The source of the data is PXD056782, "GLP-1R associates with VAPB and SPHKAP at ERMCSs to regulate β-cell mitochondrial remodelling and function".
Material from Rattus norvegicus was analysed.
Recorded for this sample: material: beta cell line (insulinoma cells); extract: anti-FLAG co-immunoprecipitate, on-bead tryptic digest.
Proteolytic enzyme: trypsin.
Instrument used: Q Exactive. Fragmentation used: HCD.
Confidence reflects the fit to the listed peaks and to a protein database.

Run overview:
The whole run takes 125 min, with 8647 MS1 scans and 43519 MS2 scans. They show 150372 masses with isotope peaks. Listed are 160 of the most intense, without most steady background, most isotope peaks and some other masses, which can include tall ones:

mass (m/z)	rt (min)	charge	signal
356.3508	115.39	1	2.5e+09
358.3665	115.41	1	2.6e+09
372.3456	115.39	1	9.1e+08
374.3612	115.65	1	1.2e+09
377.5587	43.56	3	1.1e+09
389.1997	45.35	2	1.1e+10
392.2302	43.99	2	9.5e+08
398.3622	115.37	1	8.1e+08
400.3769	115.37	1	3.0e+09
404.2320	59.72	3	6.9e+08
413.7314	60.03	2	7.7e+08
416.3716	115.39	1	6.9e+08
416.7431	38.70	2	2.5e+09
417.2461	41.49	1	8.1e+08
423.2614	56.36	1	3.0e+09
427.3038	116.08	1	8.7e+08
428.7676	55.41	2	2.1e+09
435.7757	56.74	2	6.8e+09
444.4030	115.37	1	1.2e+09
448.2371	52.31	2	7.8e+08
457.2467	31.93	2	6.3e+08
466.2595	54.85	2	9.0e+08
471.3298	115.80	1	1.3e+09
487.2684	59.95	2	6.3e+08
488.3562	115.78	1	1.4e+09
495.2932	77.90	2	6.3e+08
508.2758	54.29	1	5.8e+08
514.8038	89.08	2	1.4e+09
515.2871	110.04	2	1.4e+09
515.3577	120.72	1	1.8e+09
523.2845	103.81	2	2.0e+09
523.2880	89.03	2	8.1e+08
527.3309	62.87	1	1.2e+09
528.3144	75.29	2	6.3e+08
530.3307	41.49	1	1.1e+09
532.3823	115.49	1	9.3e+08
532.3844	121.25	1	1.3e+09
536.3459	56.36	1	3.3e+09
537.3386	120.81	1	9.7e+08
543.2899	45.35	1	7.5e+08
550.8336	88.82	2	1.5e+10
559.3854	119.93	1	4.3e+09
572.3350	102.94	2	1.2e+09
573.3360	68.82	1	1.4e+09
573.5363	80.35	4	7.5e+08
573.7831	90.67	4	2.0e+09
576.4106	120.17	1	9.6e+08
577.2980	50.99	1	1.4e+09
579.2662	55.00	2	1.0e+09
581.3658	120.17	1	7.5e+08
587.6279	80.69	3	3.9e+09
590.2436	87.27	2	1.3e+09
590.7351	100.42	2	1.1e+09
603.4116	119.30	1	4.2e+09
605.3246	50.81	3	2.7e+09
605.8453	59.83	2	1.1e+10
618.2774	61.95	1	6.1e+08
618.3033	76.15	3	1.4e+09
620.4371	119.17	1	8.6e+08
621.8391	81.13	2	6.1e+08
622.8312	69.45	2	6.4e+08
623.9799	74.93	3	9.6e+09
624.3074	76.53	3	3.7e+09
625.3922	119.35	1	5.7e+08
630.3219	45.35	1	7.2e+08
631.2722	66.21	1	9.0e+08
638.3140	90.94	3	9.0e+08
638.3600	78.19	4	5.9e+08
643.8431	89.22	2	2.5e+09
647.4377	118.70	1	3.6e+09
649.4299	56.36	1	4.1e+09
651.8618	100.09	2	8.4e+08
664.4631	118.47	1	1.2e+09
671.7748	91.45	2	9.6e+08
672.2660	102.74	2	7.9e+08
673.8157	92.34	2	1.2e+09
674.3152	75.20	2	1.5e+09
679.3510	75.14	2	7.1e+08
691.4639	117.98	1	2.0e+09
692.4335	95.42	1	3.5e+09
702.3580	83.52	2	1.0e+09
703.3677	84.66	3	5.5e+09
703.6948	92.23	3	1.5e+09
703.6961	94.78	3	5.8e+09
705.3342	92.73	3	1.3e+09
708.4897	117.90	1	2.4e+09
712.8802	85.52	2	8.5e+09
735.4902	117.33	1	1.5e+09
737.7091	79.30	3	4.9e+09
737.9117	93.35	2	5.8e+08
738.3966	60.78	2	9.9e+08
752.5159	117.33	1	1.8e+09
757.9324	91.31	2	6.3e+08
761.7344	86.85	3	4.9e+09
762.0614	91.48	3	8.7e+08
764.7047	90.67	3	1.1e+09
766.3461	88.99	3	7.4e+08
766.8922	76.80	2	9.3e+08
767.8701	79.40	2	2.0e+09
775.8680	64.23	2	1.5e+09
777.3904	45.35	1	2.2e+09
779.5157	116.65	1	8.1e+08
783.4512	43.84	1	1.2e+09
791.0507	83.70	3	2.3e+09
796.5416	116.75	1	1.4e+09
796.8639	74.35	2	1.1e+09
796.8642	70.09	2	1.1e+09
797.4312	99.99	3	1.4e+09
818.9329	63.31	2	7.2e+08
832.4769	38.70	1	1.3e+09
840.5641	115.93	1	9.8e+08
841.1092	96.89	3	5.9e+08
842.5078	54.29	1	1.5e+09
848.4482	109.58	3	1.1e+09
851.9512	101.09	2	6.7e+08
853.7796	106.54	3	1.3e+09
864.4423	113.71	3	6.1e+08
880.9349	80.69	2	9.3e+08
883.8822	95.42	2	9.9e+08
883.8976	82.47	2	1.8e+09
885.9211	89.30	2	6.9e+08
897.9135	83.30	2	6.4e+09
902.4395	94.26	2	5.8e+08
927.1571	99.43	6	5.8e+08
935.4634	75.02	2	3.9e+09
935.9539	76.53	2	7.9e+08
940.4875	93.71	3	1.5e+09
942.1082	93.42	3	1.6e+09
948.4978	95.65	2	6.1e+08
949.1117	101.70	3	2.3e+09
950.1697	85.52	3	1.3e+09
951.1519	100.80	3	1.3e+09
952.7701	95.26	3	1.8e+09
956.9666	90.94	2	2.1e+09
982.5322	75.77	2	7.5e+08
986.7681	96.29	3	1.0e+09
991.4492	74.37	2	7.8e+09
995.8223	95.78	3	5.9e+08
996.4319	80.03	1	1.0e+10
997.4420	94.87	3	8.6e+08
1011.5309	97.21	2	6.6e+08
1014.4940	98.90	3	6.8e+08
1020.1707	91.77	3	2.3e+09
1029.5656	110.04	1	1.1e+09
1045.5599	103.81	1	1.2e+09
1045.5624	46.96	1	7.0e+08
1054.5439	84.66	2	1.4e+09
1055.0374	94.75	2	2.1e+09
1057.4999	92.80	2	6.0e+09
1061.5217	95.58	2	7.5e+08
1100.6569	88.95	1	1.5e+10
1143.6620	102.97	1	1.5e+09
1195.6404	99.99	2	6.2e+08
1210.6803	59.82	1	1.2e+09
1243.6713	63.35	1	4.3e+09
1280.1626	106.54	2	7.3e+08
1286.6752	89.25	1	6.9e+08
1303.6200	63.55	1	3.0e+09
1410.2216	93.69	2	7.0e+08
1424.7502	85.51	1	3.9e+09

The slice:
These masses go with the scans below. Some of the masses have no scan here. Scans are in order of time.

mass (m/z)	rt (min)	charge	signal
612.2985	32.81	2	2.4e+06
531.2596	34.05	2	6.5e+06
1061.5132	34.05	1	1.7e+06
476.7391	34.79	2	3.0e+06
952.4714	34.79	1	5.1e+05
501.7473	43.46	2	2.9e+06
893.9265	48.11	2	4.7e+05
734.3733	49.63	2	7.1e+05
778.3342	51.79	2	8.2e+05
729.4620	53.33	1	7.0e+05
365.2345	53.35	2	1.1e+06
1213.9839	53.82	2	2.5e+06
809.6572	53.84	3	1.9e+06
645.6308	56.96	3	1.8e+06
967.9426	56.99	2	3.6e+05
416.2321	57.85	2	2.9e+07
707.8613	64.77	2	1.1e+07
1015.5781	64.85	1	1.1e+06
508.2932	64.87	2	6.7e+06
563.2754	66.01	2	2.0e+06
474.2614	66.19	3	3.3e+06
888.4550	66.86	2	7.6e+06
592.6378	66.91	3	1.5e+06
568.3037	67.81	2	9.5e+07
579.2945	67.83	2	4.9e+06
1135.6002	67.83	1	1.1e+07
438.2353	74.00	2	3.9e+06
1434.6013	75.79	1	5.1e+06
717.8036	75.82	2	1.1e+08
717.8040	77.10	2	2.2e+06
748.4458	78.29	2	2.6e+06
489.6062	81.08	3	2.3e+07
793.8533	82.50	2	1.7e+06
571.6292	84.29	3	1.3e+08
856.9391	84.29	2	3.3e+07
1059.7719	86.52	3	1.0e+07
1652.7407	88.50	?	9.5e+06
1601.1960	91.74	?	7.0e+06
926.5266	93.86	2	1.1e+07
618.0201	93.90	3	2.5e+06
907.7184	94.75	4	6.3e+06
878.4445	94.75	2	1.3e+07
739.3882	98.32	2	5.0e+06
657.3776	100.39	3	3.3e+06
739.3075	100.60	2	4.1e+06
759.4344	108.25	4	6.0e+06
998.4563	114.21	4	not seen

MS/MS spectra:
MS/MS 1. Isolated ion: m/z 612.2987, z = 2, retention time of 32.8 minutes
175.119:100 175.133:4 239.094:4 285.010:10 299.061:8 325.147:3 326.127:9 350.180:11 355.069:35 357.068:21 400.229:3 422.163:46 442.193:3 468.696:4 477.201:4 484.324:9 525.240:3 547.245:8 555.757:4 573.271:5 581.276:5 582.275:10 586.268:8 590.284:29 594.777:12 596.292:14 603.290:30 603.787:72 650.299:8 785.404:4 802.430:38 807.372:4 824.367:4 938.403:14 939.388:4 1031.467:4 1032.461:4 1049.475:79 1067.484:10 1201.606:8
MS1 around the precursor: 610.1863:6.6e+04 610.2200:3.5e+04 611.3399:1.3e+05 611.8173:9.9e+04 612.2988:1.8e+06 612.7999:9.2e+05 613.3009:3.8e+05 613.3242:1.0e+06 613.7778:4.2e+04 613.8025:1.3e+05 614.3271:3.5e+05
Sequences that fit: none found

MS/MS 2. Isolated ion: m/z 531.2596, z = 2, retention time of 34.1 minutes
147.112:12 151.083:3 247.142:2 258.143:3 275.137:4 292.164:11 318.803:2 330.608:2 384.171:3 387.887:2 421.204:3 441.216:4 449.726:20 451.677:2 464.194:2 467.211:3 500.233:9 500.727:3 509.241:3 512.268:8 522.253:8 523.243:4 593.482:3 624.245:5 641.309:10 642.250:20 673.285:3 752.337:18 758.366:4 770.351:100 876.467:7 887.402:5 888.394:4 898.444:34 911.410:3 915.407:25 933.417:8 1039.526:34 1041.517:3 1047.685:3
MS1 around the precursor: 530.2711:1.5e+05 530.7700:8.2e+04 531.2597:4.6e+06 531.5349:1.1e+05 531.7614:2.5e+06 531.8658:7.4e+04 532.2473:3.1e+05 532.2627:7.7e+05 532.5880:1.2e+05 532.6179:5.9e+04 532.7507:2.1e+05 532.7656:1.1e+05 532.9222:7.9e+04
Sequences that fit:
* YKEETIEK + a sodium ion in place of a proton (+21.982 Da) (site open) - highly likely, 90%
Annotation: 147.112 = y1+; 258.143 = int(KE); 275.137 = b2-NH3+; 292.164 = b2+; 421.204 = b3+; 441.216 = y7-NH3++; 449.726 = y7++; 512.268 = y4+; 522.253 = precursor-H2O++; 641.309 = y5+; 752.337 = y6-H2O+; 770.351 = y6+; 887.402 = a7+; 898.444 = y7+; 915.407 = b7+

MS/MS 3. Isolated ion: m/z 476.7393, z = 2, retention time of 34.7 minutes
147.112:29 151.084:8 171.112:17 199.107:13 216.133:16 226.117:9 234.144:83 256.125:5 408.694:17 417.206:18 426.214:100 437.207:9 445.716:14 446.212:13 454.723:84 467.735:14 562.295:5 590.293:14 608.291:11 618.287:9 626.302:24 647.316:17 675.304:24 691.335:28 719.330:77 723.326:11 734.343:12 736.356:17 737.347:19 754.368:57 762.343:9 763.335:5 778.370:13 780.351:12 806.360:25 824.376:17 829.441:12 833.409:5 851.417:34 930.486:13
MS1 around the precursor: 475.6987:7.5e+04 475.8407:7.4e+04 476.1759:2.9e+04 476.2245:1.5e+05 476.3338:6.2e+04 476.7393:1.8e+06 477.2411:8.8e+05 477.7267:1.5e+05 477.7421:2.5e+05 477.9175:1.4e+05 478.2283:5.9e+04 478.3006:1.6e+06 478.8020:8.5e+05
Sequences that fit:
* TPQQLESK with a sodium ion in place of a proton (+21.982 Da); the site is not settled - highly likely, 90%
Annotation: 147.112 = y1+; 171.112 = a2+; 199.107 = b2+; 216.133 = y2-H2O+; 226.117 = int(PQ); 234.144 = y2+; 417.206 = y7-H2O++; 426.214 = y7++; 467.735 = precursor-H2O++; 618.287 = int(PQQLE[Cation:Na]); 691.335 = a6+; 719.330 = b6+; 736.356 = y6-H2O+; 737.347 = y6-NH3+; 754.368 = y6+; 778.370 = a7+; 806.360 = b7+; 833.409 = y7-H2O+; 851.417 = y7+

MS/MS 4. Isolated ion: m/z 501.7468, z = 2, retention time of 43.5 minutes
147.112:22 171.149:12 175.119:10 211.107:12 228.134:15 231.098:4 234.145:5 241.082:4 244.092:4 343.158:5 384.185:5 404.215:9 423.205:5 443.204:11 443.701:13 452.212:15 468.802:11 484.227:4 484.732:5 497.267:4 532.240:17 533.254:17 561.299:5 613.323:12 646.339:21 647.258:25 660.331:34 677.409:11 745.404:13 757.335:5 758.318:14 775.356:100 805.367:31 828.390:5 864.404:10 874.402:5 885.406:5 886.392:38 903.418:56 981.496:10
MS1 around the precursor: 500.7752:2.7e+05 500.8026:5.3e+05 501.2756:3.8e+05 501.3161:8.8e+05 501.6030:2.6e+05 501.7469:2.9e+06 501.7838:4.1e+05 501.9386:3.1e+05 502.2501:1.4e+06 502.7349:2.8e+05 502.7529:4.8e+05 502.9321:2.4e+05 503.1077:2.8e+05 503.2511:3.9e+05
Sequences that fit: unidentified

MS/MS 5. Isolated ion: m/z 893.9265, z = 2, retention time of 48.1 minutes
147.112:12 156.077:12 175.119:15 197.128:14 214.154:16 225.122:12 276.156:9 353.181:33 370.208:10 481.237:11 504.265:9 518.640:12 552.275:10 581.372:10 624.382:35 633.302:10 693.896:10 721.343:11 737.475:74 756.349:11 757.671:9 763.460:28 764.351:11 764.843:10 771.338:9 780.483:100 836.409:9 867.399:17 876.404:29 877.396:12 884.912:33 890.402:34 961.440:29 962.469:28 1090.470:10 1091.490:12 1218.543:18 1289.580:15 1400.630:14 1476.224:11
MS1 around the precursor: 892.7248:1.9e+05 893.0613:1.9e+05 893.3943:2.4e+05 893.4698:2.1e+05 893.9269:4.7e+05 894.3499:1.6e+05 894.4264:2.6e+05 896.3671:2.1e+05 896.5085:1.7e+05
Sequences that fit:
* QLQQAQEAGAEEEVEK - almost certain, 99%
Annotation: 147.112 = y1+; 214.154 = a2+; 225.122 = b2-NH3+; 276.156 = y2+; 353.181 = b3-NH3+; 370.208 = b3+; 481.237 = b4-NH3+; 504.265 = y4+; 552.275 = b5-NH3+; 633.302 = y5+; 764.351 = y14-H2O++; 764.843 = y14-NH3++; 884.912 = precursor-H2O++; 890.402 = y8+; 961.440 = y9+; 1090.470 = y10+; 1218.543 = y11+; 1289.580 = y12+; 1400.630 = y13-NH3+

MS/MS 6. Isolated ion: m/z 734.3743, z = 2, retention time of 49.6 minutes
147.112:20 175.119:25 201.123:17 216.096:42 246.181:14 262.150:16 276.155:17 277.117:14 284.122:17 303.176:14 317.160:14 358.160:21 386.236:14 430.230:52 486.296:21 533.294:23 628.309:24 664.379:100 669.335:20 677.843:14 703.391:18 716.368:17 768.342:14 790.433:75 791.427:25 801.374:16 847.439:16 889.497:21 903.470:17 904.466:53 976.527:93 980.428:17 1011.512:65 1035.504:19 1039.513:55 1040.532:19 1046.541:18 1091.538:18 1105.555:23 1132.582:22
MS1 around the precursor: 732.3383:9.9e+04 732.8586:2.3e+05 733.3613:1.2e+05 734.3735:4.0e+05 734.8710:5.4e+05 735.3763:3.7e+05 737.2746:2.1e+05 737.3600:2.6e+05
Sequences that fit:
* GGTFESVSGIKEEK - highly likely, 90%
Annotation: 147.112 = y1+; 216.096 = b3+; 276.155 = y2+; 386.236 = int(SGIK); 533.294 = y4+; 703.391 = y6+; 790.433 = y7+; 889.497 = y8+; 976.527 = y9+; 1105.555 = y10+

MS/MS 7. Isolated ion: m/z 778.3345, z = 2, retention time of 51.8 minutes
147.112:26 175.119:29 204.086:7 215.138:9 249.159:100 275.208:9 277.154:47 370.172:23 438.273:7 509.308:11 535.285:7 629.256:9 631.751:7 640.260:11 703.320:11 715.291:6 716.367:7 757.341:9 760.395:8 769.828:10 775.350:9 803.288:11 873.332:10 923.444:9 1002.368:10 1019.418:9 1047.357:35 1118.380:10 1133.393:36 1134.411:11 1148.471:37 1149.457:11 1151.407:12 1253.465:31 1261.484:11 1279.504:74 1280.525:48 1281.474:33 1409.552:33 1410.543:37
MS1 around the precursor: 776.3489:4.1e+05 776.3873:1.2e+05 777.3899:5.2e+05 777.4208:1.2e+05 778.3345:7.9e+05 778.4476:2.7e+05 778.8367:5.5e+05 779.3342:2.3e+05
Sequences that fit:
* YLMEEDEDAYKK with a sodium ion in place of a proton (+21.982 Da); the site is not settled - highly likely, 90%
Annotation: 147.112 = y1+; 249.159 = a2+; 275.208 = y2+; 277.154 = b2+; 438.273 = y3+; 509.308 = y4+; 631.751 = y10-NH3++; 640.260 = y10++; 757.341 = y6-H2O+; 769.828 = precursor-NH3++; 775.350 = y6+; 1019.418 = y8+; 1047.357 = b8+; 1118.380 = b9+; 1148.471 = y9+; 1253.465 = a10+; 1261.484 = y10-H2O+; 1279.504 = y10+; 1281.474 = b10+; 1409.552 = b11+; 1410.543 = b11+ iso1

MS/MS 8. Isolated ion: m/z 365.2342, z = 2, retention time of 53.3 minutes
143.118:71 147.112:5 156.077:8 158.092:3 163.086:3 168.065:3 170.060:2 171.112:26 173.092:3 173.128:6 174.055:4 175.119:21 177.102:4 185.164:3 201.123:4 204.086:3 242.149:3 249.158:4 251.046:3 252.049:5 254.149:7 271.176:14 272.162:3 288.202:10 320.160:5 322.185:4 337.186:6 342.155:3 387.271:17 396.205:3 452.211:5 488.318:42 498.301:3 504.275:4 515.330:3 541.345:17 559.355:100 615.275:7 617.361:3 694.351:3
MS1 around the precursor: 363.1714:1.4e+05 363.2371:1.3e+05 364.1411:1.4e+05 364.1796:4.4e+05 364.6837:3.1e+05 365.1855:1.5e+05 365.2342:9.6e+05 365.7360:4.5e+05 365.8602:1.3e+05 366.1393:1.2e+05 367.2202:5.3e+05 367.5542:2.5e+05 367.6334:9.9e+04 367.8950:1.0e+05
Sequences that fit:
* GLATVIR - highly likely, 85%
Annotation: 143.118 = a2+; 158.092 = y1-NH3+; 171.112 = b2+; 173.092 = int(AT); 173.128 = int(TV-CO); 175.119 = y1+; 201.123 = int(TV); 242.149 = b3+; 254.149 = int(ATV-H2O); 271.176 = y2-NH3+; 272.162 = int(ATV); 288.202 = y2+; 387.271 = y3+; 488.318 = y4+; 541.345 = y5-H2O+; 559.355 = y5+

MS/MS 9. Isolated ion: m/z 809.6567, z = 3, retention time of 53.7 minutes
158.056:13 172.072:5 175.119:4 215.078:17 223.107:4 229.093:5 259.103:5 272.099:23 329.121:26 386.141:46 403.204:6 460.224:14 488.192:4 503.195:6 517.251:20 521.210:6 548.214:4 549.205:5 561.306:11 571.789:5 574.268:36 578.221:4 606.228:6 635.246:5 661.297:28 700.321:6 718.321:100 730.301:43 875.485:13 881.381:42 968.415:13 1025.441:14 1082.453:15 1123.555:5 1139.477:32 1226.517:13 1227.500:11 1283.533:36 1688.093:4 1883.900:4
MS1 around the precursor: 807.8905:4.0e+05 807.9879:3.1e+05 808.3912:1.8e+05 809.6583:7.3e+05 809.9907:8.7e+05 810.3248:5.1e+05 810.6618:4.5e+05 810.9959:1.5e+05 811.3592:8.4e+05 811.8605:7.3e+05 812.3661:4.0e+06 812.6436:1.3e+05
Sequences that fit:
* [Carbamyl]-GGGGGGYGSGGSSYGSGGGSYGSGGGGGGGR - highly likely, 90%
Annotation: 158.056 = b2+; 172.072 = int(GGG); 175.119 = y1+; 215.078 = b3+; 229.093 = int(GGGG); 259.103 = int(GSGG); 272.099 = b4+; 329.121 = b5+; 386.141 = b6+; 403.204 = y5+; 460.224 = y6+; 517.251 = y7+; 521.210 = a7+; 549.205 = b7+; 574.268 = y8+; 606.228 = b8+; 661.297 = y9+; 700.321 = y10-H2O+; 718.321 = y10+; 881.381 = y11+; 968.415 = y12+; 1025.441 = y13+; 1082.453 = y14+; 1139.477 = y15+; 1226.517 = y16+; 1283.533 = y17+

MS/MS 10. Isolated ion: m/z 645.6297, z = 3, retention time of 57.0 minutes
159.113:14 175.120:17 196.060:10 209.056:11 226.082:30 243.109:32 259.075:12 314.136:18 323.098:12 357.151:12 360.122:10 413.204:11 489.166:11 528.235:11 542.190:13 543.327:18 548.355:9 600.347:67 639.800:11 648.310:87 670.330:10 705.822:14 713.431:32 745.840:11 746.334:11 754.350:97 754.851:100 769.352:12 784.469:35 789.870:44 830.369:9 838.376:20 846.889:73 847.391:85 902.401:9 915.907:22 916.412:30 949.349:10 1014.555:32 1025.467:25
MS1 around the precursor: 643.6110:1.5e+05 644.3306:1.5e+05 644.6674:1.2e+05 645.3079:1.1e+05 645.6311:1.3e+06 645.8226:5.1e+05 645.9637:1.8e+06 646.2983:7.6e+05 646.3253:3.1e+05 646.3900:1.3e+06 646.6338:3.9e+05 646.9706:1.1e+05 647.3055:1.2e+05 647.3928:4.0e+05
Sequences that fit:
* NQNAPDNRPEENFFSR - almost certain, 99%
Annotation: 175.120 = y1+; 226.082 = b2-NH3+; 243.109 = b2+; 357.151 = b3+; 639.800 = y10-NH3++; 648.310 = y10++; 670.330 = y5+; 705.822 = y11++; 745.840 = y12-NH3++; 754.350 = y12++; 754.851 = y12++ iso1; 789.870 = y13++; 838.376 = y14-NH3++; 846.889 = y14++; 847.391 = y14++ iso1; 902.401 = y15-NH3++; 1025.467 = y8+

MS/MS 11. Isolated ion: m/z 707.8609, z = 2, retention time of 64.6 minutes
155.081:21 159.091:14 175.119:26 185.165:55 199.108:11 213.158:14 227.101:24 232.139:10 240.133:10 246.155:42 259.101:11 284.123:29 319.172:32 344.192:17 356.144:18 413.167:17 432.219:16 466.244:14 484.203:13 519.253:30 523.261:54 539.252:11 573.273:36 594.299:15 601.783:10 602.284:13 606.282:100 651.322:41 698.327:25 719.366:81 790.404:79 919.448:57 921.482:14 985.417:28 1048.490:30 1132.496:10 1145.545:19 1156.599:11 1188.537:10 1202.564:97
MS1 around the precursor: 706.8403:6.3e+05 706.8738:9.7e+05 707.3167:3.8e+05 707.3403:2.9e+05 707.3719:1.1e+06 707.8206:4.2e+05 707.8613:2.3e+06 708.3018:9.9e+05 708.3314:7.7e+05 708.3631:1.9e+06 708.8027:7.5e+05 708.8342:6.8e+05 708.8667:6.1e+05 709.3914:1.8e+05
Sequences that fit:
* LVGPEEALSSGEAR - almost certain, 99%
Annotation: 155.081 = int(GP); 175.119 = y1+; 185.165 = a2+; 199.108 = int(PE-CO); 213.158 = b2+; 227.101 = int(PE); 246.155 = y2+; 284.123 = int(GPE); 356.144 = int(PEE); 413.167 = int(GPEE); 432.219 = y4+; 519.253 = y5+; 573.273 = y11++; 601.783 = y12++; 602.284 = y12++ iso1; 606.282 = y6+; 651.322 = y13++; 719.366 = y7+; 790.404 = y8+; 919.448 = y9+; 1048.490 = y10+; 1145.545 = y11+; 1202.564 = y12+

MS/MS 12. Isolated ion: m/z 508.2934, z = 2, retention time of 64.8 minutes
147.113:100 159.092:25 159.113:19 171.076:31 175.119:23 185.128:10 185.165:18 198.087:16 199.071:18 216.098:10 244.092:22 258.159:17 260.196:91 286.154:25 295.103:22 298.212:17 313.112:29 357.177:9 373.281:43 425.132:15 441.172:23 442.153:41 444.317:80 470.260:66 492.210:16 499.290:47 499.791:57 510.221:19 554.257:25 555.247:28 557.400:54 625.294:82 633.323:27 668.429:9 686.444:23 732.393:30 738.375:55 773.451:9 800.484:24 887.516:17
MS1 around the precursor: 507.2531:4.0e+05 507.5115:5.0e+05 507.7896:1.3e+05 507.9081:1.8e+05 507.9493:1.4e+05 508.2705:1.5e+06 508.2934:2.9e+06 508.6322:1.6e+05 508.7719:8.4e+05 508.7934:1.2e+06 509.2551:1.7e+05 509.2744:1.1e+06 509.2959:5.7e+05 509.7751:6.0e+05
Sequences that fit:
* QSNELALLK - almost certain, 99%
Annotation: 147.113 = y1+; 185.128 = int(LA); 198.087 = b2-H2O+; 199.071 = b2-NH3+; 216.098 = b2+; 244.092 = int(NE); 260.196 = y2+; 298.212 = int(LAL); 313.112 = b3-NH3+; 357.177 = int(NEL); 373.281 = y3+; 441.172 = b4-H2O+; 442.153 = b4-NH3+; 444.317 = y4+; 499.290 = precursor-H2O++; 499.791 = precursor-H2O++ iso1; 554.257 = b5-H2O+; 557.400 = y5+; 625.294 = b6-H2O+; 668.429 = y6-H2O+; 686.444 = y6+; 738.375 = b7-H2O+; 800.484 = y7+; 887.516 = y8+

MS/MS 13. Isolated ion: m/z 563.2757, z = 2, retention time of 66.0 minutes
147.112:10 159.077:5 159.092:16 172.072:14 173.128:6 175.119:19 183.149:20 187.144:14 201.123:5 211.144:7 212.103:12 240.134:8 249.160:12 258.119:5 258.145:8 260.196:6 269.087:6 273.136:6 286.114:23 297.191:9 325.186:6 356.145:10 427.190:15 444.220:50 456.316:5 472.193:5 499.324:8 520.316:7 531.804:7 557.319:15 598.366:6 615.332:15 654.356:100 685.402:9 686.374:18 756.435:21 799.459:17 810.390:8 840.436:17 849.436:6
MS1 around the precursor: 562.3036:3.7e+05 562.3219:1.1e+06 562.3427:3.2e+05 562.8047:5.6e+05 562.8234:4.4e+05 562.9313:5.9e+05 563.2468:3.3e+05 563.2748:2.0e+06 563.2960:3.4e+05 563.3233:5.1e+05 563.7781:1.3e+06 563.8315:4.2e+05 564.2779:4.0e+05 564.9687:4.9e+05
Sequences that fit:
* NGNWPIPGDR - almost certain, 99%
Annotation: 159.092 = imm. W; 172.072 = b2+; 175.119 = y1+; 183.149 = int(PI-CO); 211.144 = int(PI); 258.119 = a3+; 269.087 = b3-NH3+; 286.114 = b3+; 427.190 = y4-NH3+; 444.220 = y4+; 472.193 = b4+; 654.356 = y6+; 840.436 = y7+
Likely interfering peptide: GVTIASGGVLPR/2 at m/z 563.83, with 258.145 = b3+; 598.366 = y6+; 685.402 = y7+; 756.435 = y8+

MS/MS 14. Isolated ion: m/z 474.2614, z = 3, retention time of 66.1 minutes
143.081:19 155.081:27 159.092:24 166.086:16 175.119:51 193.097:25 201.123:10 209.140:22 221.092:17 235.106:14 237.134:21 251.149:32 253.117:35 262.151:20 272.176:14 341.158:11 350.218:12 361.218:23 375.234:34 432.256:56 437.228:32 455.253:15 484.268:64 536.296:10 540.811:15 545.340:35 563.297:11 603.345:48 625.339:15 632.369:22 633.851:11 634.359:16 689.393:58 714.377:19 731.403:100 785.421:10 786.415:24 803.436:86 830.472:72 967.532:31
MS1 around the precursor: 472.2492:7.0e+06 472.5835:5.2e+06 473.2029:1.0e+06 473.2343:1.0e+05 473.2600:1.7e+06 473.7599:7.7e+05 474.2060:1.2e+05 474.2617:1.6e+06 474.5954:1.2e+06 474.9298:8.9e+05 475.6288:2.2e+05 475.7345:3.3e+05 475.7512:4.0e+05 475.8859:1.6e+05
Sequences that fit:
* GPWLHVQEVTVR - almost certain, 99%
Annotation: 155.081 = b2+; 159.092 = imm. W; 175.119 = y1+; 201.123 = int(VT); 209.140 = int(HV-CO); 237.134 = int(HV); 251.149 = int(LH); 341.158 = b3+; 350.218 = int(LHV); 375.234 = y3+; 437.228 = int(WLH); 455.253 = y11+++; 484.268 = y8++; 536.296 = int(WLHV); 540.811 = y9++; 603.345 = y5+; 625.339 = y10-NH3++; 633.851 = y10++; 714.377 = y6-NH3+; 731.403 = y6+; 830.472 = y7+; 967.532 = y8+

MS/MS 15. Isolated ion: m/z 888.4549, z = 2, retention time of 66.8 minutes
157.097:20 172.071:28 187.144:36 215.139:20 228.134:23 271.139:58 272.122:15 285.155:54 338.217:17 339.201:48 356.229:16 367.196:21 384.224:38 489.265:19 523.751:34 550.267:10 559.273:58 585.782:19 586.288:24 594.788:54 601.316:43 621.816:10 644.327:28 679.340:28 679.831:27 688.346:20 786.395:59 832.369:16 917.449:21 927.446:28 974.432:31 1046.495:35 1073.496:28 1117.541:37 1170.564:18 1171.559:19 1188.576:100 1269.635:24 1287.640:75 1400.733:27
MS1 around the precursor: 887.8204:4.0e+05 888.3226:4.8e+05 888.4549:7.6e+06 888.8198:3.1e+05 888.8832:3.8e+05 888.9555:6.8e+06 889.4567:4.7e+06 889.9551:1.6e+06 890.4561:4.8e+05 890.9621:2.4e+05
Sequences that fit:
* TLKEESTQEAAVLNGVS - almost certain, 99%
Annotation: 157.097 = int(GV); 172.071 = int(NG); 187.144 = a2+; 215.139 = b2+; 228.134 = int(LN); 271.139 = int(NGV); 272.122 = int(EAA); 285.155 = int(LNG); 384.224 = int(VLNG); 489.265 = y5+; 523.751 = b9++; 550.267 = b10-H2O++; 559.273 = b10++; 585.782 = b11-H2O++; 586.288 = b11-H2O++ iso1; 594.788 = b11++; 601.316 = b5+; 644.327 = b12++; 688.346 = b6+; 786.395 = b15++; 917.449 = b8+; 1046.495 = b9+; 1117.541 = b10+; 1170.564 = b11-H2O+; 1171.559 = b11-NH3+; 1188.576 = b11+; 1269.635 = b12-H2O+; 1287.640 = b12+; 1400.733 = b13+

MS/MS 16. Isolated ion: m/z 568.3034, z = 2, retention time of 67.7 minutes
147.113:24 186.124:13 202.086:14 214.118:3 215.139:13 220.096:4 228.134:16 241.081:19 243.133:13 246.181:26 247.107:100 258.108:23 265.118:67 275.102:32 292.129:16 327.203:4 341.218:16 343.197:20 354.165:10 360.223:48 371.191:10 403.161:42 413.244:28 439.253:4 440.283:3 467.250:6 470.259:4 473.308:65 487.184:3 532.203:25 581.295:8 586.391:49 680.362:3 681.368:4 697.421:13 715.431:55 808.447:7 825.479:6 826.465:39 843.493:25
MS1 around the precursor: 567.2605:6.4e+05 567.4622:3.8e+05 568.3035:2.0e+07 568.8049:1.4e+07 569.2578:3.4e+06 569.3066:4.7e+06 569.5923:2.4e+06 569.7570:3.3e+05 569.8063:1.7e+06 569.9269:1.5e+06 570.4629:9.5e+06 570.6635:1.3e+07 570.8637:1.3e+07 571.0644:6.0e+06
Sequences that fit:
* EYQELLNVK - almost certain, 99%
Annotation: 147.113 = y1+; 186.124 = int(NV-CO); 214.118 = int(NV); 215.139 = int(EL-CO); 228.134 = int(LN); 243.133 = int(EL); 246.181 = y2+; 258.108 = int(QE); 265.118 = a2+; 275.102 = b2-H2O+; 292.129 = int(YQ); 327.203 = int(LNV); 341.218 = int(LLN); 343.197 = y3-NH3+; 360.223 = y3+; 371.191 = int(QEL); 403.161 = b3-H2O+; 413.244 = y7-H2O++; 440.283 = int(LLNV); 470.259 = int(ELLN); 473.308 = y4+; 532.203 = b4-H2O+; 586.391 = y5+; 697.421 = y6-H2O+; 715.431 = y6+; 825.479 = y7-H2O+; 826.465 = y7-NH3+; 843.493 = y7+

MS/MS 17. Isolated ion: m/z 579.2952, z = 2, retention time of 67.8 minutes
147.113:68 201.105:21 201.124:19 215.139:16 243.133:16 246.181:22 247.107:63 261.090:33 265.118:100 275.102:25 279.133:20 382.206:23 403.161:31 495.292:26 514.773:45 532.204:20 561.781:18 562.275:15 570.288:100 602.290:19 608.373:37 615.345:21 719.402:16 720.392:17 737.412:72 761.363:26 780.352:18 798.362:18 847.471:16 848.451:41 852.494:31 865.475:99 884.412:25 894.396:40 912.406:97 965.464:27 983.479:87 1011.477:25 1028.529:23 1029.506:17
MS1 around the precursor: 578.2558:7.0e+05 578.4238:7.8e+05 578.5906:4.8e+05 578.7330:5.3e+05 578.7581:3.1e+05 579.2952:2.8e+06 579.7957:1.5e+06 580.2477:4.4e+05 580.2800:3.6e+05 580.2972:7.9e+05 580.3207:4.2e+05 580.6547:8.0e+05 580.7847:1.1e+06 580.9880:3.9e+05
Sequences that fit: no confident match

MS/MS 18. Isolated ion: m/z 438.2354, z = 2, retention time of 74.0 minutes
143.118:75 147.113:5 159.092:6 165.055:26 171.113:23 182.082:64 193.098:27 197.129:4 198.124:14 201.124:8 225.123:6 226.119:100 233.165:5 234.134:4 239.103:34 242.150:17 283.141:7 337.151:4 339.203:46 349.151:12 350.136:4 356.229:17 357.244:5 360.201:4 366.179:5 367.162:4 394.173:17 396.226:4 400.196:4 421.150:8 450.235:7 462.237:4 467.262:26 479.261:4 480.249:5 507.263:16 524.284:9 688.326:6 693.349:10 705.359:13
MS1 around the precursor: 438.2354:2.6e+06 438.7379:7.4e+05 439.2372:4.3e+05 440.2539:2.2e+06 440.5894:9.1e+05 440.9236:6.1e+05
Sequences that fit:
* AVPQLQGY - almost certain, 99%
Annotation: 143.118 = a2+; 171.113 = b2+; 182.082 = y1+; 239.103 = y2+; 339.203 = int(PQL); 349.151 = y3-H2O+; 350.136 = y3-NH3+; 367.162 = y3+; 396.226 = b4+; 462.237 = y4-H2O+; 467.262 = int(PQLQ); 480.249 = y4+; 524.284 = int(PQLQG); 688.326 = y6-NH3+; 705.359 = y6+

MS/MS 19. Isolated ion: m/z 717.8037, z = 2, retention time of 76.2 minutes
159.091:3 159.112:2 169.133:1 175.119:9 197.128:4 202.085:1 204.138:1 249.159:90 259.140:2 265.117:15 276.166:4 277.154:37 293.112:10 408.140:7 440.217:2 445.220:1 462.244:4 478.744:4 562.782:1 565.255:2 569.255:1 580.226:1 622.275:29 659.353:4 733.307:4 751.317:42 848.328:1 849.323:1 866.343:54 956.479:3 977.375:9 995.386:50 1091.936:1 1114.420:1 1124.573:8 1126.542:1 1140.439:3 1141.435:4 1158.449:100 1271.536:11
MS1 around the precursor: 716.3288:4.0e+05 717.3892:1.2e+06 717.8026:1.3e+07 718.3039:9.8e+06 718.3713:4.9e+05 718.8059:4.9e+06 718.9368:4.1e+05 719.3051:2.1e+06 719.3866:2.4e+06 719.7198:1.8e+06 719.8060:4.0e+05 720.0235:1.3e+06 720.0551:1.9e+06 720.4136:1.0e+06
Sequences that fit:
* YLYEDEGCWTR - almost certain, 99%
Annotation: 159.091 = imm. W; 175.119 = y1+; 249.159 = a2+; 259.140 = b2-H2O+; 265.117 = int(YE-CO); 276.166 = y2+; 277.154 = b2+; 293.112 = int(YE); 408.140 = int(YED); 440.217 = b3+; 445.220 = y3-NH3+; 462.244 = y3+; 565.255 = y4+; 569.255 = b4+; 622.275 = y5+; 733.307 = y6-H2O+; 751.317 = y6+; 848.328 = y7-H2O+; 849.323 = y7-NH3+; 866.343 = y7+; 977.375 = y8-H2O+; 995.386 = y8+; 1140.439 = y9-H2O+; 1141.435 = b9-H2O+; 1158.449 = y9+; 1271.536 = y10+

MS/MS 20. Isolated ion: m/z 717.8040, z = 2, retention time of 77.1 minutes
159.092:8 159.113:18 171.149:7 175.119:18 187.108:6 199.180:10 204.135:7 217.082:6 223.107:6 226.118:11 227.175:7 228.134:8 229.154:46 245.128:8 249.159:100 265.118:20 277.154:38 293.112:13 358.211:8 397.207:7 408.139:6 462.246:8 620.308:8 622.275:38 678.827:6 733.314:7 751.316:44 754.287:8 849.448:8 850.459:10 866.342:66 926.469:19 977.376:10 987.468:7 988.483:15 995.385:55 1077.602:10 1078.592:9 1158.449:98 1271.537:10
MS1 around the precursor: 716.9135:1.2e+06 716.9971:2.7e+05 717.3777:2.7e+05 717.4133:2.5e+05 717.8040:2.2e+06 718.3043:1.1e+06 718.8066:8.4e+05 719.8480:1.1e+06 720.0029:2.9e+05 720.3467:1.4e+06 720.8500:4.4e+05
The same precursor as scan 19. Shared peaks include scan 19's y1+, y3+, y5+, y6+, y7+, y8+, y9+ and y10+.
Sequences that fit:
* YLYEDEGCWTR - almost certain, 99%
Annotation: 159.092 = imm. W; 175.119 = y1+; 249.159 = a2+; 265.118 = int(YE-CO); 277.154 = b2+; 293.112 = int(YE); 408.139 = int(YED); 462.246 = y3+; 622.275 = y5+; 733.314 = y6-H2O+; 751.316 = y6+; 866.342 = y7+; 977.376 = y8-H2O+; 995.385 = y8+; 1158.449 = y9+; 1271.537 = y10+

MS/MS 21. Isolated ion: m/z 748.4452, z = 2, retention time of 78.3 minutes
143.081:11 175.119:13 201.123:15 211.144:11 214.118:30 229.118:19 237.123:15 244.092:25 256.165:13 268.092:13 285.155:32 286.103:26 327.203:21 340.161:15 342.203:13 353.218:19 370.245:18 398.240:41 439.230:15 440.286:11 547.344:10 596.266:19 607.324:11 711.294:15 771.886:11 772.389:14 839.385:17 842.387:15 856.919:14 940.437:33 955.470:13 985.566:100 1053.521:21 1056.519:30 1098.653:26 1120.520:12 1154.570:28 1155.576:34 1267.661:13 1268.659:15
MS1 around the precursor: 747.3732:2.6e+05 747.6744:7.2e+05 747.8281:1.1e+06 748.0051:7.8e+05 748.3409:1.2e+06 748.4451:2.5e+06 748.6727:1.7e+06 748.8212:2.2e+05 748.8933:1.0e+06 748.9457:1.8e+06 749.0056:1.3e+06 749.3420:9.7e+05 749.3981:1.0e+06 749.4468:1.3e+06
Sequences that fit:
* AAAALLPNQVSVITK - highly likely, 90%
Annotation: 143.081 = b2+; 214.118 = b3+; 256.165 = int(AAL); 285.155 = b4+; 327.203 = int(AAAL); 340.161 = int(PNQ); 370.245 = a5+; 398.240 = b5+; 439.230 = int(PNQV); 547.344 = y5+; 985.566 = y9+; 1098.653 = y10+

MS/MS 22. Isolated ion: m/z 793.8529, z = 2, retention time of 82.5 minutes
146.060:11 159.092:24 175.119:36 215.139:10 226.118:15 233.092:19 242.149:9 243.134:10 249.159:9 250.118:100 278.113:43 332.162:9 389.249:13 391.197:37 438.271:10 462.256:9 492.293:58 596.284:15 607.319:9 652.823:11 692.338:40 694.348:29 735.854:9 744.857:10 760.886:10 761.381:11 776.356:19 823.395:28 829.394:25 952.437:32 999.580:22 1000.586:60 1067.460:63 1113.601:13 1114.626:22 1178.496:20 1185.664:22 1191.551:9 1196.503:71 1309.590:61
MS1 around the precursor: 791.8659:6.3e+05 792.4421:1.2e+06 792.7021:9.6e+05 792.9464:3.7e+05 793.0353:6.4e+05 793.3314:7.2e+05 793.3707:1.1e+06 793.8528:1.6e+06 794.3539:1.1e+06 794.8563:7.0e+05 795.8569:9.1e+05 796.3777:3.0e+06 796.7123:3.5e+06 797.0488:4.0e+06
Sequences that fit:
* NYLEDEESDGFLR - almost certain, 99%
Annotation: 175.119 = y1+; 215.139 = int(LE-CO); 243.134 = int(LE); 250.118 = a2+; 278.113 = b2+; 391.197 = b3+; 492.293 = y4+; 607.319 = y5+; 694.348 = y6+; 823.395 = y7+; 952.437 = y8+; 1067.460 = y9+; 1178.496 = y10-H2O+; 1196.503 = y10+; 1309.590 = y11+

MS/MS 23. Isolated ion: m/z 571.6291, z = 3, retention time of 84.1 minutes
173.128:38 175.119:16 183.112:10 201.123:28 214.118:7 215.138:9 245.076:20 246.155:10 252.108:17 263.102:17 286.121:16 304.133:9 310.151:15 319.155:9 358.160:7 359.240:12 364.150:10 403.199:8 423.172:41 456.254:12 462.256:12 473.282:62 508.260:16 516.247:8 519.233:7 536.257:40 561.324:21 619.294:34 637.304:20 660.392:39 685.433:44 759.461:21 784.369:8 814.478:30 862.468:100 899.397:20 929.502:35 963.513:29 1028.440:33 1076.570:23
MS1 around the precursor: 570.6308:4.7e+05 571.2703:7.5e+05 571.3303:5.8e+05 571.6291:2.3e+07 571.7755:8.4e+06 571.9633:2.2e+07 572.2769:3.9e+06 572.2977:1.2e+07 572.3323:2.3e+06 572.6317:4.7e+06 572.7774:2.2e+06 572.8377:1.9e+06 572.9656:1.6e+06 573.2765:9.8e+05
Sequences that fit:
* HNGNITFDEIVNIAR - almost certain, 99%
Annotation: 175.119 = y1+; 214.118 = int(VN); 215.138 = int(IT); 245.076 = int(DE); 246.155 = y2+; 252.108 = b2+; 263.102 = int(FD); 310.151 = b6-H2O++; 319.155 = b6++; 358.160 = int(DEI); 359.240 = y3+; 364.150 = int(TFD); 423.172 = b4+; 456.254 = y4-NH3+; 473.282 = y4+; 508.260 = a5+; 519.233 = b5-NH3+; 536.257 = b5+; 619.294 = b6-H2O+; 637.304 = b6+; 685.433 = y6+; 784.369 = b7+; 814.478 = y7+; 899.397 = b8+; 929.502 = y8+; 1028.440 = b9+; 1076.570 = y9+

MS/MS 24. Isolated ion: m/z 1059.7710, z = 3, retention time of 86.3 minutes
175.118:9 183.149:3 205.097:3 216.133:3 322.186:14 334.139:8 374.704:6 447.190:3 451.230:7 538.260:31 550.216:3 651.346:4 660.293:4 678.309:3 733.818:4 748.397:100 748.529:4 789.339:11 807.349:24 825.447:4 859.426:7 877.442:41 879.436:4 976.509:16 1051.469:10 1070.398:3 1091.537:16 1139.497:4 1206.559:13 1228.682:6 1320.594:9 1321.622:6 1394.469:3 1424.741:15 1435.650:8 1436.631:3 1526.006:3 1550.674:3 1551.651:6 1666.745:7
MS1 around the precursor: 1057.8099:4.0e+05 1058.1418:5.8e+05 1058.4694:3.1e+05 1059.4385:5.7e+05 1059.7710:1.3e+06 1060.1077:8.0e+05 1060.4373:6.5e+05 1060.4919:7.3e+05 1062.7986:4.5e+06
Sequences that fit:
* FGEESKEPFSDEDEDDNDDVEPISEFR selected as M+1 - almost certain, 98%
Annotation: 175.118 = y1+; 205.097 = b2+; 216.133 = int(SK); 322.186 = y2+; 334.139 = b3+; 374.704 = y6++; 447.190 = int(PFSD); 451.230 = y3+; 538.260 = y4+; 550.216 = b5+; 651.346 = y5+; 660.293 = b6-H2O+; 678.309 = b6+; 748.397 = y6+; 789.339 = b7-H2O+; 807.349 = b7+; 859.426 = y7-H2O+; 877.442 = y7+; 976.509 = y8+; 1051.469 = b9+; 1091.537 = y9+; 1206.559 = y10+; 1320.594 = y11+; 1435.650 = y12+; 1550.674 = y13+

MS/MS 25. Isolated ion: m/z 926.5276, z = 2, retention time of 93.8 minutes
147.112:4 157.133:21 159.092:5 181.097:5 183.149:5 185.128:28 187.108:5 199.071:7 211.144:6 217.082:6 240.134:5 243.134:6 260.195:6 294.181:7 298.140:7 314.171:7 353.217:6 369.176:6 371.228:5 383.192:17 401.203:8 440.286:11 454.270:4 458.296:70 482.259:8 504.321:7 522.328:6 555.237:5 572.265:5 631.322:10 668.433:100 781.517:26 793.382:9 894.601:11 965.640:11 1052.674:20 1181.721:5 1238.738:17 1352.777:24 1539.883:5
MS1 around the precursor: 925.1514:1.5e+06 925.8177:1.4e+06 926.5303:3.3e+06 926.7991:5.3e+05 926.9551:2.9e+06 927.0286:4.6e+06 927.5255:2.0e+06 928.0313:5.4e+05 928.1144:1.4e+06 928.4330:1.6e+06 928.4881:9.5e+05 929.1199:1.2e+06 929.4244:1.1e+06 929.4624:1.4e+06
Sequences that fit:
* ALESVNGESAIIPLPTIK - almost certain, 99%
Annotation: 147.112 = y1+; 157.133 = a2+; 183.149 = int(IP-CO); 185.128 = b2+; 187.108 = int(SV); 199.071 = int(ES-H2O); 211.144 = int(IP); 217.082 = int(ES); 243.134 = int(LE); 260.195 = y2+; 314.171 = b3+; 383.192 = b4-H2O+; 401.203 = b4+; 440.286 = y4-H2O+; 458.296 = y4+; 482.259 = b5-H2O+; 522.328 = int(PLPTI); 668.433 = y6+; 781.517 = y7+; 894.601 = y8+; 965.640 = y9+; 1052.674 = y10+; 1181.721 = y11+; 1238.738 = y12+; 1352.777 = y13+

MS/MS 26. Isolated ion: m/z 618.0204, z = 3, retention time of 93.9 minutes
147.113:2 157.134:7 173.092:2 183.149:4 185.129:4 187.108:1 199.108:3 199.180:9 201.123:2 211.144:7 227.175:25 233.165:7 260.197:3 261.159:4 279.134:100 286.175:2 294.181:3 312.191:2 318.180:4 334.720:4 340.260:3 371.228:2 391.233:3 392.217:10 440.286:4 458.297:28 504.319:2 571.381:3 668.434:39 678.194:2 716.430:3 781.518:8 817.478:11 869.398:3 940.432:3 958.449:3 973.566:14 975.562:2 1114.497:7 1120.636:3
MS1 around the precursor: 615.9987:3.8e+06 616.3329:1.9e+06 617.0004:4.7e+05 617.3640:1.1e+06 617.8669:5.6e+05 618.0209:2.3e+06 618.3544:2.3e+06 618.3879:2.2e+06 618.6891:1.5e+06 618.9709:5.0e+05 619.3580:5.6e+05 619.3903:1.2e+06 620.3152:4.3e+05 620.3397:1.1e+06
The same neutral mass as scan 25, at another charge and at about the same time. Shared peaks include scan 25's b2+, y1+, y2+, y4+, y6+ and y7+.
Sequences that fit:
* ALESVNGESAIIPLPTIK - highly likely, 90%
Annotation: 147.113 = y1+; 157.134 = a2+; 185.129 = b2+; 260.197 = y2+; 286.175 = a3+; 294.181 = int(LPT-H2O); 312.191 = int(LPT); 334.720 = y6++; 440.286 = y4-H2O+; 458.297 = y4+; 571.381 = y5+; 668.434 = y6+; 781.518 = y7+; 869.398 = b9-H2O+; 940.432 = b10-H2O+; 958.449 = b10+

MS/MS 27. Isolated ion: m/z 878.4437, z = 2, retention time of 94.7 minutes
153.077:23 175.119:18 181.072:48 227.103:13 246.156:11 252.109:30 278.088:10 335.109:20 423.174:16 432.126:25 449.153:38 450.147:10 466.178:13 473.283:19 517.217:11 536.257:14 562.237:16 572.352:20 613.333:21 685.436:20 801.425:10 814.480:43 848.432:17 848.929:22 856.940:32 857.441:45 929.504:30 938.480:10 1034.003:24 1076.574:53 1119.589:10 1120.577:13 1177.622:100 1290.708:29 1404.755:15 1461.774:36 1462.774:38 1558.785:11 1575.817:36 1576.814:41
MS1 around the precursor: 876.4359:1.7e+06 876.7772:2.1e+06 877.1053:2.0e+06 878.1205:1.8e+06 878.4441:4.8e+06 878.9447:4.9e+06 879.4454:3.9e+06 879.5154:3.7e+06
Relative to scan 23, this peptide measures about 43.01 Da heavier. Recurring here: that scan's y1+, y2+, y4+, y6+, y7+, y8+ and y9+. Moved by the same mass: that scan's b4+ to 466.178.
Sequences that fit:
* [Carbamyl]-HNGNITFDEIVNIAR - highly likely, 90%
Annotation: 153.077 = a1+; 175.119 = y1+; 181.072 = b1+; 246.156 = y2+; 278.088 = b2-NH3+; 335.109 = b3-NH3+; 449.153 = b4-NH3+; 466.178 = b4+; 473.283 = y4+; 562.237 = b5-NH3+; 572.352 = y5+; 685.436 = y6+; 814.480 = y7+; 929.504 = y8+; 1076.574 = y9+; 1177.622 = y10+; 1290.708 = y11+; 1404.755 = y12+; 1461.774 = y13+; 1462.774 = y13+ iso1; 1558.785 = y14-NH3+; 1575.817 = y14+; 1576.814 = y14+ iso1

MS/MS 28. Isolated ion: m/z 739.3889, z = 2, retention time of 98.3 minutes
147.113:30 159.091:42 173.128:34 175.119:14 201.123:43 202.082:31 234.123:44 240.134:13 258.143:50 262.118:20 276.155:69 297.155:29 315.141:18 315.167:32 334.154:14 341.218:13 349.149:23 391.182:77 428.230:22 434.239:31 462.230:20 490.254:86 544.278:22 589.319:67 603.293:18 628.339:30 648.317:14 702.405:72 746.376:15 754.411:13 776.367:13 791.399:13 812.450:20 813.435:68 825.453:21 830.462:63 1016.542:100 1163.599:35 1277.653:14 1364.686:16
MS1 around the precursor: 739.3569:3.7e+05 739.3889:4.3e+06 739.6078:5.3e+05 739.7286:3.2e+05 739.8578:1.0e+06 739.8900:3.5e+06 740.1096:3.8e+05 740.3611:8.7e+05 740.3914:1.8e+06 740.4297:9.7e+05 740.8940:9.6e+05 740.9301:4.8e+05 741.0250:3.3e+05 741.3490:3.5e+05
Sequences that fit:
* LSNFWQLVVDEK - almost certain, 99%
Annotation: 147.113 = y1+; 159.091 = imm. W; 173.128 = a2+; 201.123 = b2+; 202.082 = int(SN); 234.123 = int(NF-CO); 258.143 = y2-H2O+; 262.118 = int(NF); 276.155 = y2+; 297.155 = b3-H2O+; 315.167 = b3+; 334.154 = int(FW); 341.218 = int(QLV); 349.149 = int(SNF); 391.182 = y3+; 428.230 = int(WQL); 434.239 = a4+; 462.230 = b4+; 490.254 = y4+; 589.319 = y5+; 648.317 = b5+; 702.405 = y6+; 776.367 = b6+; 812.450 = y7-H2O+; 813.435 = y7-NH3+; 830.462 = y7+; 1016.542 = y8+; 1163.599 = y9+; 1277.653 = y10+; 1364.686 = y11+

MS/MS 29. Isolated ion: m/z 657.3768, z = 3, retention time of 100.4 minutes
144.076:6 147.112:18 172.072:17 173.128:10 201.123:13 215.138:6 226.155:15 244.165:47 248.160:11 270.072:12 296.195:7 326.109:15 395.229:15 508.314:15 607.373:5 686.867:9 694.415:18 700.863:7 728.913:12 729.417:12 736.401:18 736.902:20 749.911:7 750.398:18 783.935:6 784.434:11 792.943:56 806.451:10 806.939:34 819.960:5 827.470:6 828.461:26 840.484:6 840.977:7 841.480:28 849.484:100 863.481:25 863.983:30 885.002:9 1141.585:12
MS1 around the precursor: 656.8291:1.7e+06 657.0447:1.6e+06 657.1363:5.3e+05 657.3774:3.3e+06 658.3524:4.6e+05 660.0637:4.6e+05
Sequences that fit: no confident match

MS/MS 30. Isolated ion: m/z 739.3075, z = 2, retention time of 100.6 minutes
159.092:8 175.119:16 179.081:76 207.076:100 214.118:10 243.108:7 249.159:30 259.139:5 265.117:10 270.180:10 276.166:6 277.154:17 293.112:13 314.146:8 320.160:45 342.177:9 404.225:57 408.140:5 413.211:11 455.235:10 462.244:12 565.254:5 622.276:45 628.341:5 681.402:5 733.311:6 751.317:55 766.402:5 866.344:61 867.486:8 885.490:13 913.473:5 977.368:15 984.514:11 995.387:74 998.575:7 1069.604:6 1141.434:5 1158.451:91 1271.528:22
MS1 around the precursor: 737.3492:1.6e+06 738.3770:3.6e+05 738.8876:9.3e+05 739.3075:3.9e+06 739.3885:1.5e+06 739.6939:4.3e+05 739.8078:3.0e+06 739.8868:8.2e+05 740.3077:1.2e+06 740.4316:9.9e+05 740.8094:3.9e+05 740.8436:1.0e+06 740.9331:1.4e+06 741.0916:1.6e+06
Compared with scan 20, this peptide measures about 43.01 Da heavier. Recurring here: that scan's y1+, y3+, y5+, y6+, y7+, y8+, y9+ and y10+. Shifted by that mass: scan 20's b2+ to 320.160.
Sequences that fit:
* [Carbamyl]-YLYEDEGCWTR - highly likely, 90%
Annotation: 159.092 = imm. W; 175.119 = y1+; 179.081 = a1+; 207.076 = b1+; 249.159 = int(LY-CO); 259.139 = y2-NH3+; 265.117 = int(YE-CO); 276.166 = y2+; 277.154 = int(LY); 293.112 = int(YE); 320.160 = b2+; 408.140 = int(YED); 462.244 = y3+; 565.254 = y4+; 622.276 = y5+; 733.311 = y6-H2O+; 751.317 = y6+; 866.344 = y7+; 977.368 = y8-H2O+; 995.387 = y8+; 1158.451 = y9+; 1271.528 = y10+

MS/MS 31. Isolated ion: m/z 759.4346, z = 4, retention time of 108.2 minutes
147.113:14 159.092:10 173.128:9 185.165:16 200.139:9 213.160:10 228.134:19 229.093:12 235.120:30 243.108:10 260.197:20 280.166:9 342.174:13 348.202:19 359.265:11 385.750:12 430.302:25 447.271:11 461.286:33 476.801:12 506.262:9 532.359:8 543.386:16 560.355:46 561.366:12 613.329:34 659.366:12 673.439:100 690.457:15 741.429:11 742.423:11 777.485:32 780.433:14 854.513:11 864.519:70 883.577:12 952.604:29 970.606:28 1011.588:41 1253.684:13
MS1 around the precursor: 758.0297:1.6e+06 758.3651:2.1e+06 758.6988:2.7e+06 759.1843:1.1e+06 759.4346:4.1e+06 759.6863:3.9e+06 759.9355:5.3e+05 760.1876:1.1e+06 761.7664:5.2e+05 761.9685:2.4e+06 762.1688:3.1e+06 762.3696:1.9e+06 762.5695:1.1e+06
Sequences that fit:
* VLPHLIPLSIENNLNLNQFSSFIAVIK selected as M+1 - highly likely, 95%
Annotation: 147.113 = y1+; 185.165 = a2+; 200.139 = int(NL-CO); 213.160 = b2+; 228.134 = int(NL); 229.093 = int(NN); 235.120 = int(PH); 243.108 = int(NQ); 260.197 = y2+; 342.174 = int(NNL); 348.202 = int(LPH); 359.265 = y3+; 385.750 = b7++; 430.302 = y4+; 447.271 = b4+; 461.286 = int(LPHL); 476.801 = b9-H2O++; 532.359 = a5+; 543.386 = y5+; 560.355 = b5+; 673.439 = b6+; 690.457 = y6+; 777.485 = y7+; 864.519 = y8+; 883.577 = b8+; 952.604 = b9-H2O+; 970.606 = b9+; 1011.588 = y9+; 1253.684 = y11+

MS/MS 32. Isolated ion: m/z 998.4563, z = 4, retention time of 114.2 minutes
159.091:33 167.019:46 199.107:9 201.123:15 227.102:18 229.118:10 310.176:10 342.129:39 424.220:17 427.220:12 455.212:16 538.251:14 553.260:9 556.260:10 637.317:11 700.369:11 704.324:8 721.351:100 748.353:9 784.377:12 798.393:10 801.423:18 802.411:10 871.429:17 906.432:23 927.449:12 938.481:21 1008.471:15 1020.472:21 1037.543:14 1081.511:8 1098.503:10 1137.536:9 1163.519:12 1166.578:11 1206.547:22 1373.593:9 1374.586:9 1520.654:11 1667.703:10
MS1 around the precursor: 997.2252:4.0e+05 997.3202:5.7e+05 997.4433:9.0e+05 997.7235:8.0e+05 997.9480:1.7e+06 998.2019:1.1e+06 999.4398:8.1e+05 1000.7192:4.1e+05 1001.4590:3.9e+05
Sequences that fit: unassigned

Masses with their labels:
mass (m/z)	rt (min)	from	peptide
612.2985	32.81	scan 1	unknown
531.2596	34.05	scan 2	YKEETIEK with a sodium ion in place of a proton (+21.982 Da) (unlocalised)
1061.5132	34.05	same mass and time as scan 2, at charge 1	YKEETIEK and a sodium ion in place of a proton (+21.982 Da), position not fixed by the fragments
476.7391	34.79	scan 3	TPQQLESK with a sodium ion in place of a proton (+21.982 Da); the site is not settled
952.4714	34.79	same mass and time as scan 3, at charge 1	TPQQLESK plus a sodium ion in place of a proton (+21.982 Da), site not determined
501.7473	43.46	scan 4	unknown
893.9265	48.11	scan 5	QLQQAQEAGAEEEVEK
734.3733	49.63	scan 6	GGTFESVSGIKEEK
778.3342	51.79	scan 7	YLMEEDEDAYKK and a sodium ion in place of a proton (+21.982 Da), position not fixed by the fragments
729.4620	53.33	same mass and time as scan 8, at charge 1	GLATVIR
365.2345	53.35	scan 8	GLATVIR
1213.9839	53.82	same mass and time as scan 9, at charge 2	[Carbamyl]-GGGGGGYGSGGSSYGSGGGSYGSGGGGGGGR
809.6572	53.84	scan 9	[Carbamyl]-GGGGGGYGSGGSSYGSGGGSYGSGGGGGGGR
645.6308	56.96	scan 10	NQNAPDNRPEENFFSR
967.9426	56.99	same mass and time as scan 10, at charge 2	NQNAPDNRPEENFFSR
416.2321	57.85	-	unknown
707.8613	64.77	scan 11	LVGPEEALSSGEAR
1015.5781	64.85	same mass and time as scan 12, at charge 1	QSNELALLK
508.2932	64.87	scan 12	QSNELALLK
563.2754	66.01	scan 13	NGNWPIPGDR
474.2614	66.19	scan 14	GPWLHVQEVTVR
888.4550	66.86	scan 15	TLKEESTQEAAVLNGVS
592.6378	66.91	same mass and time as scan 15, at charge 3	TLKEESTQEAAVLNGVS
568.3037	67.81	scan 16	EYQELLNVK
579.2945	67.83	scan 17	unknown
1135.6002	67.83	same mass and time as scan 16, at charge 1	EYQELLNVK
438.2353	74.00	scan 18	AVPQLQGY
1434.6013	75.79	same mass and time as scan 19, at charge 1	YLYEDEGCWTR
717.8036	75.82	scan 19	YLYEDEGCWTR
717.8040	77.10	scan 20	YLYEDEGCWTR
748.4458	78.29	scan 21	AAAALLPNQVSVITK
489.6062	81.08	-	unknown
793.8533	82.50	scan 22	NYLEDEESDGFLR
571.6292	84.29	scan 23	HNGNITFDEIVNIAR
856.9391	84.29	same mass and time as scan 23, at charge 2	HNGNITFDEIVNIAR
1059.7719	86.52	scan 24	FGEESKEPFSDEDEDDNDDVEPISEFR selected as M+1
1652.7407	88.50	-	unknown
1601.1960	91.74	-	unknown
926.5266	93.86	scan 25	ALESVNGESAIIPLPTIK
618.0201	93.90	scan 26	ALESVNGESAIIPLPTIK
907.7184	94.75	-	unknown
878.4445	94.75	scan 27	[Carbamyl]-HNGNITFDEIVNIAR
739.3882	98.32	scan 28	LSNFWQLVVDEK
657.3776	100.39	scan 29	unknown
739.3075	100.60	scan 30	[Carbamyl]-YLYEDEGCWTR
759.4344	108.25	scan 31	VLPHLIPLSIENNLNLNQFSSFIAVIK selected as M+1
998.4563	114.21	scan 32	unknown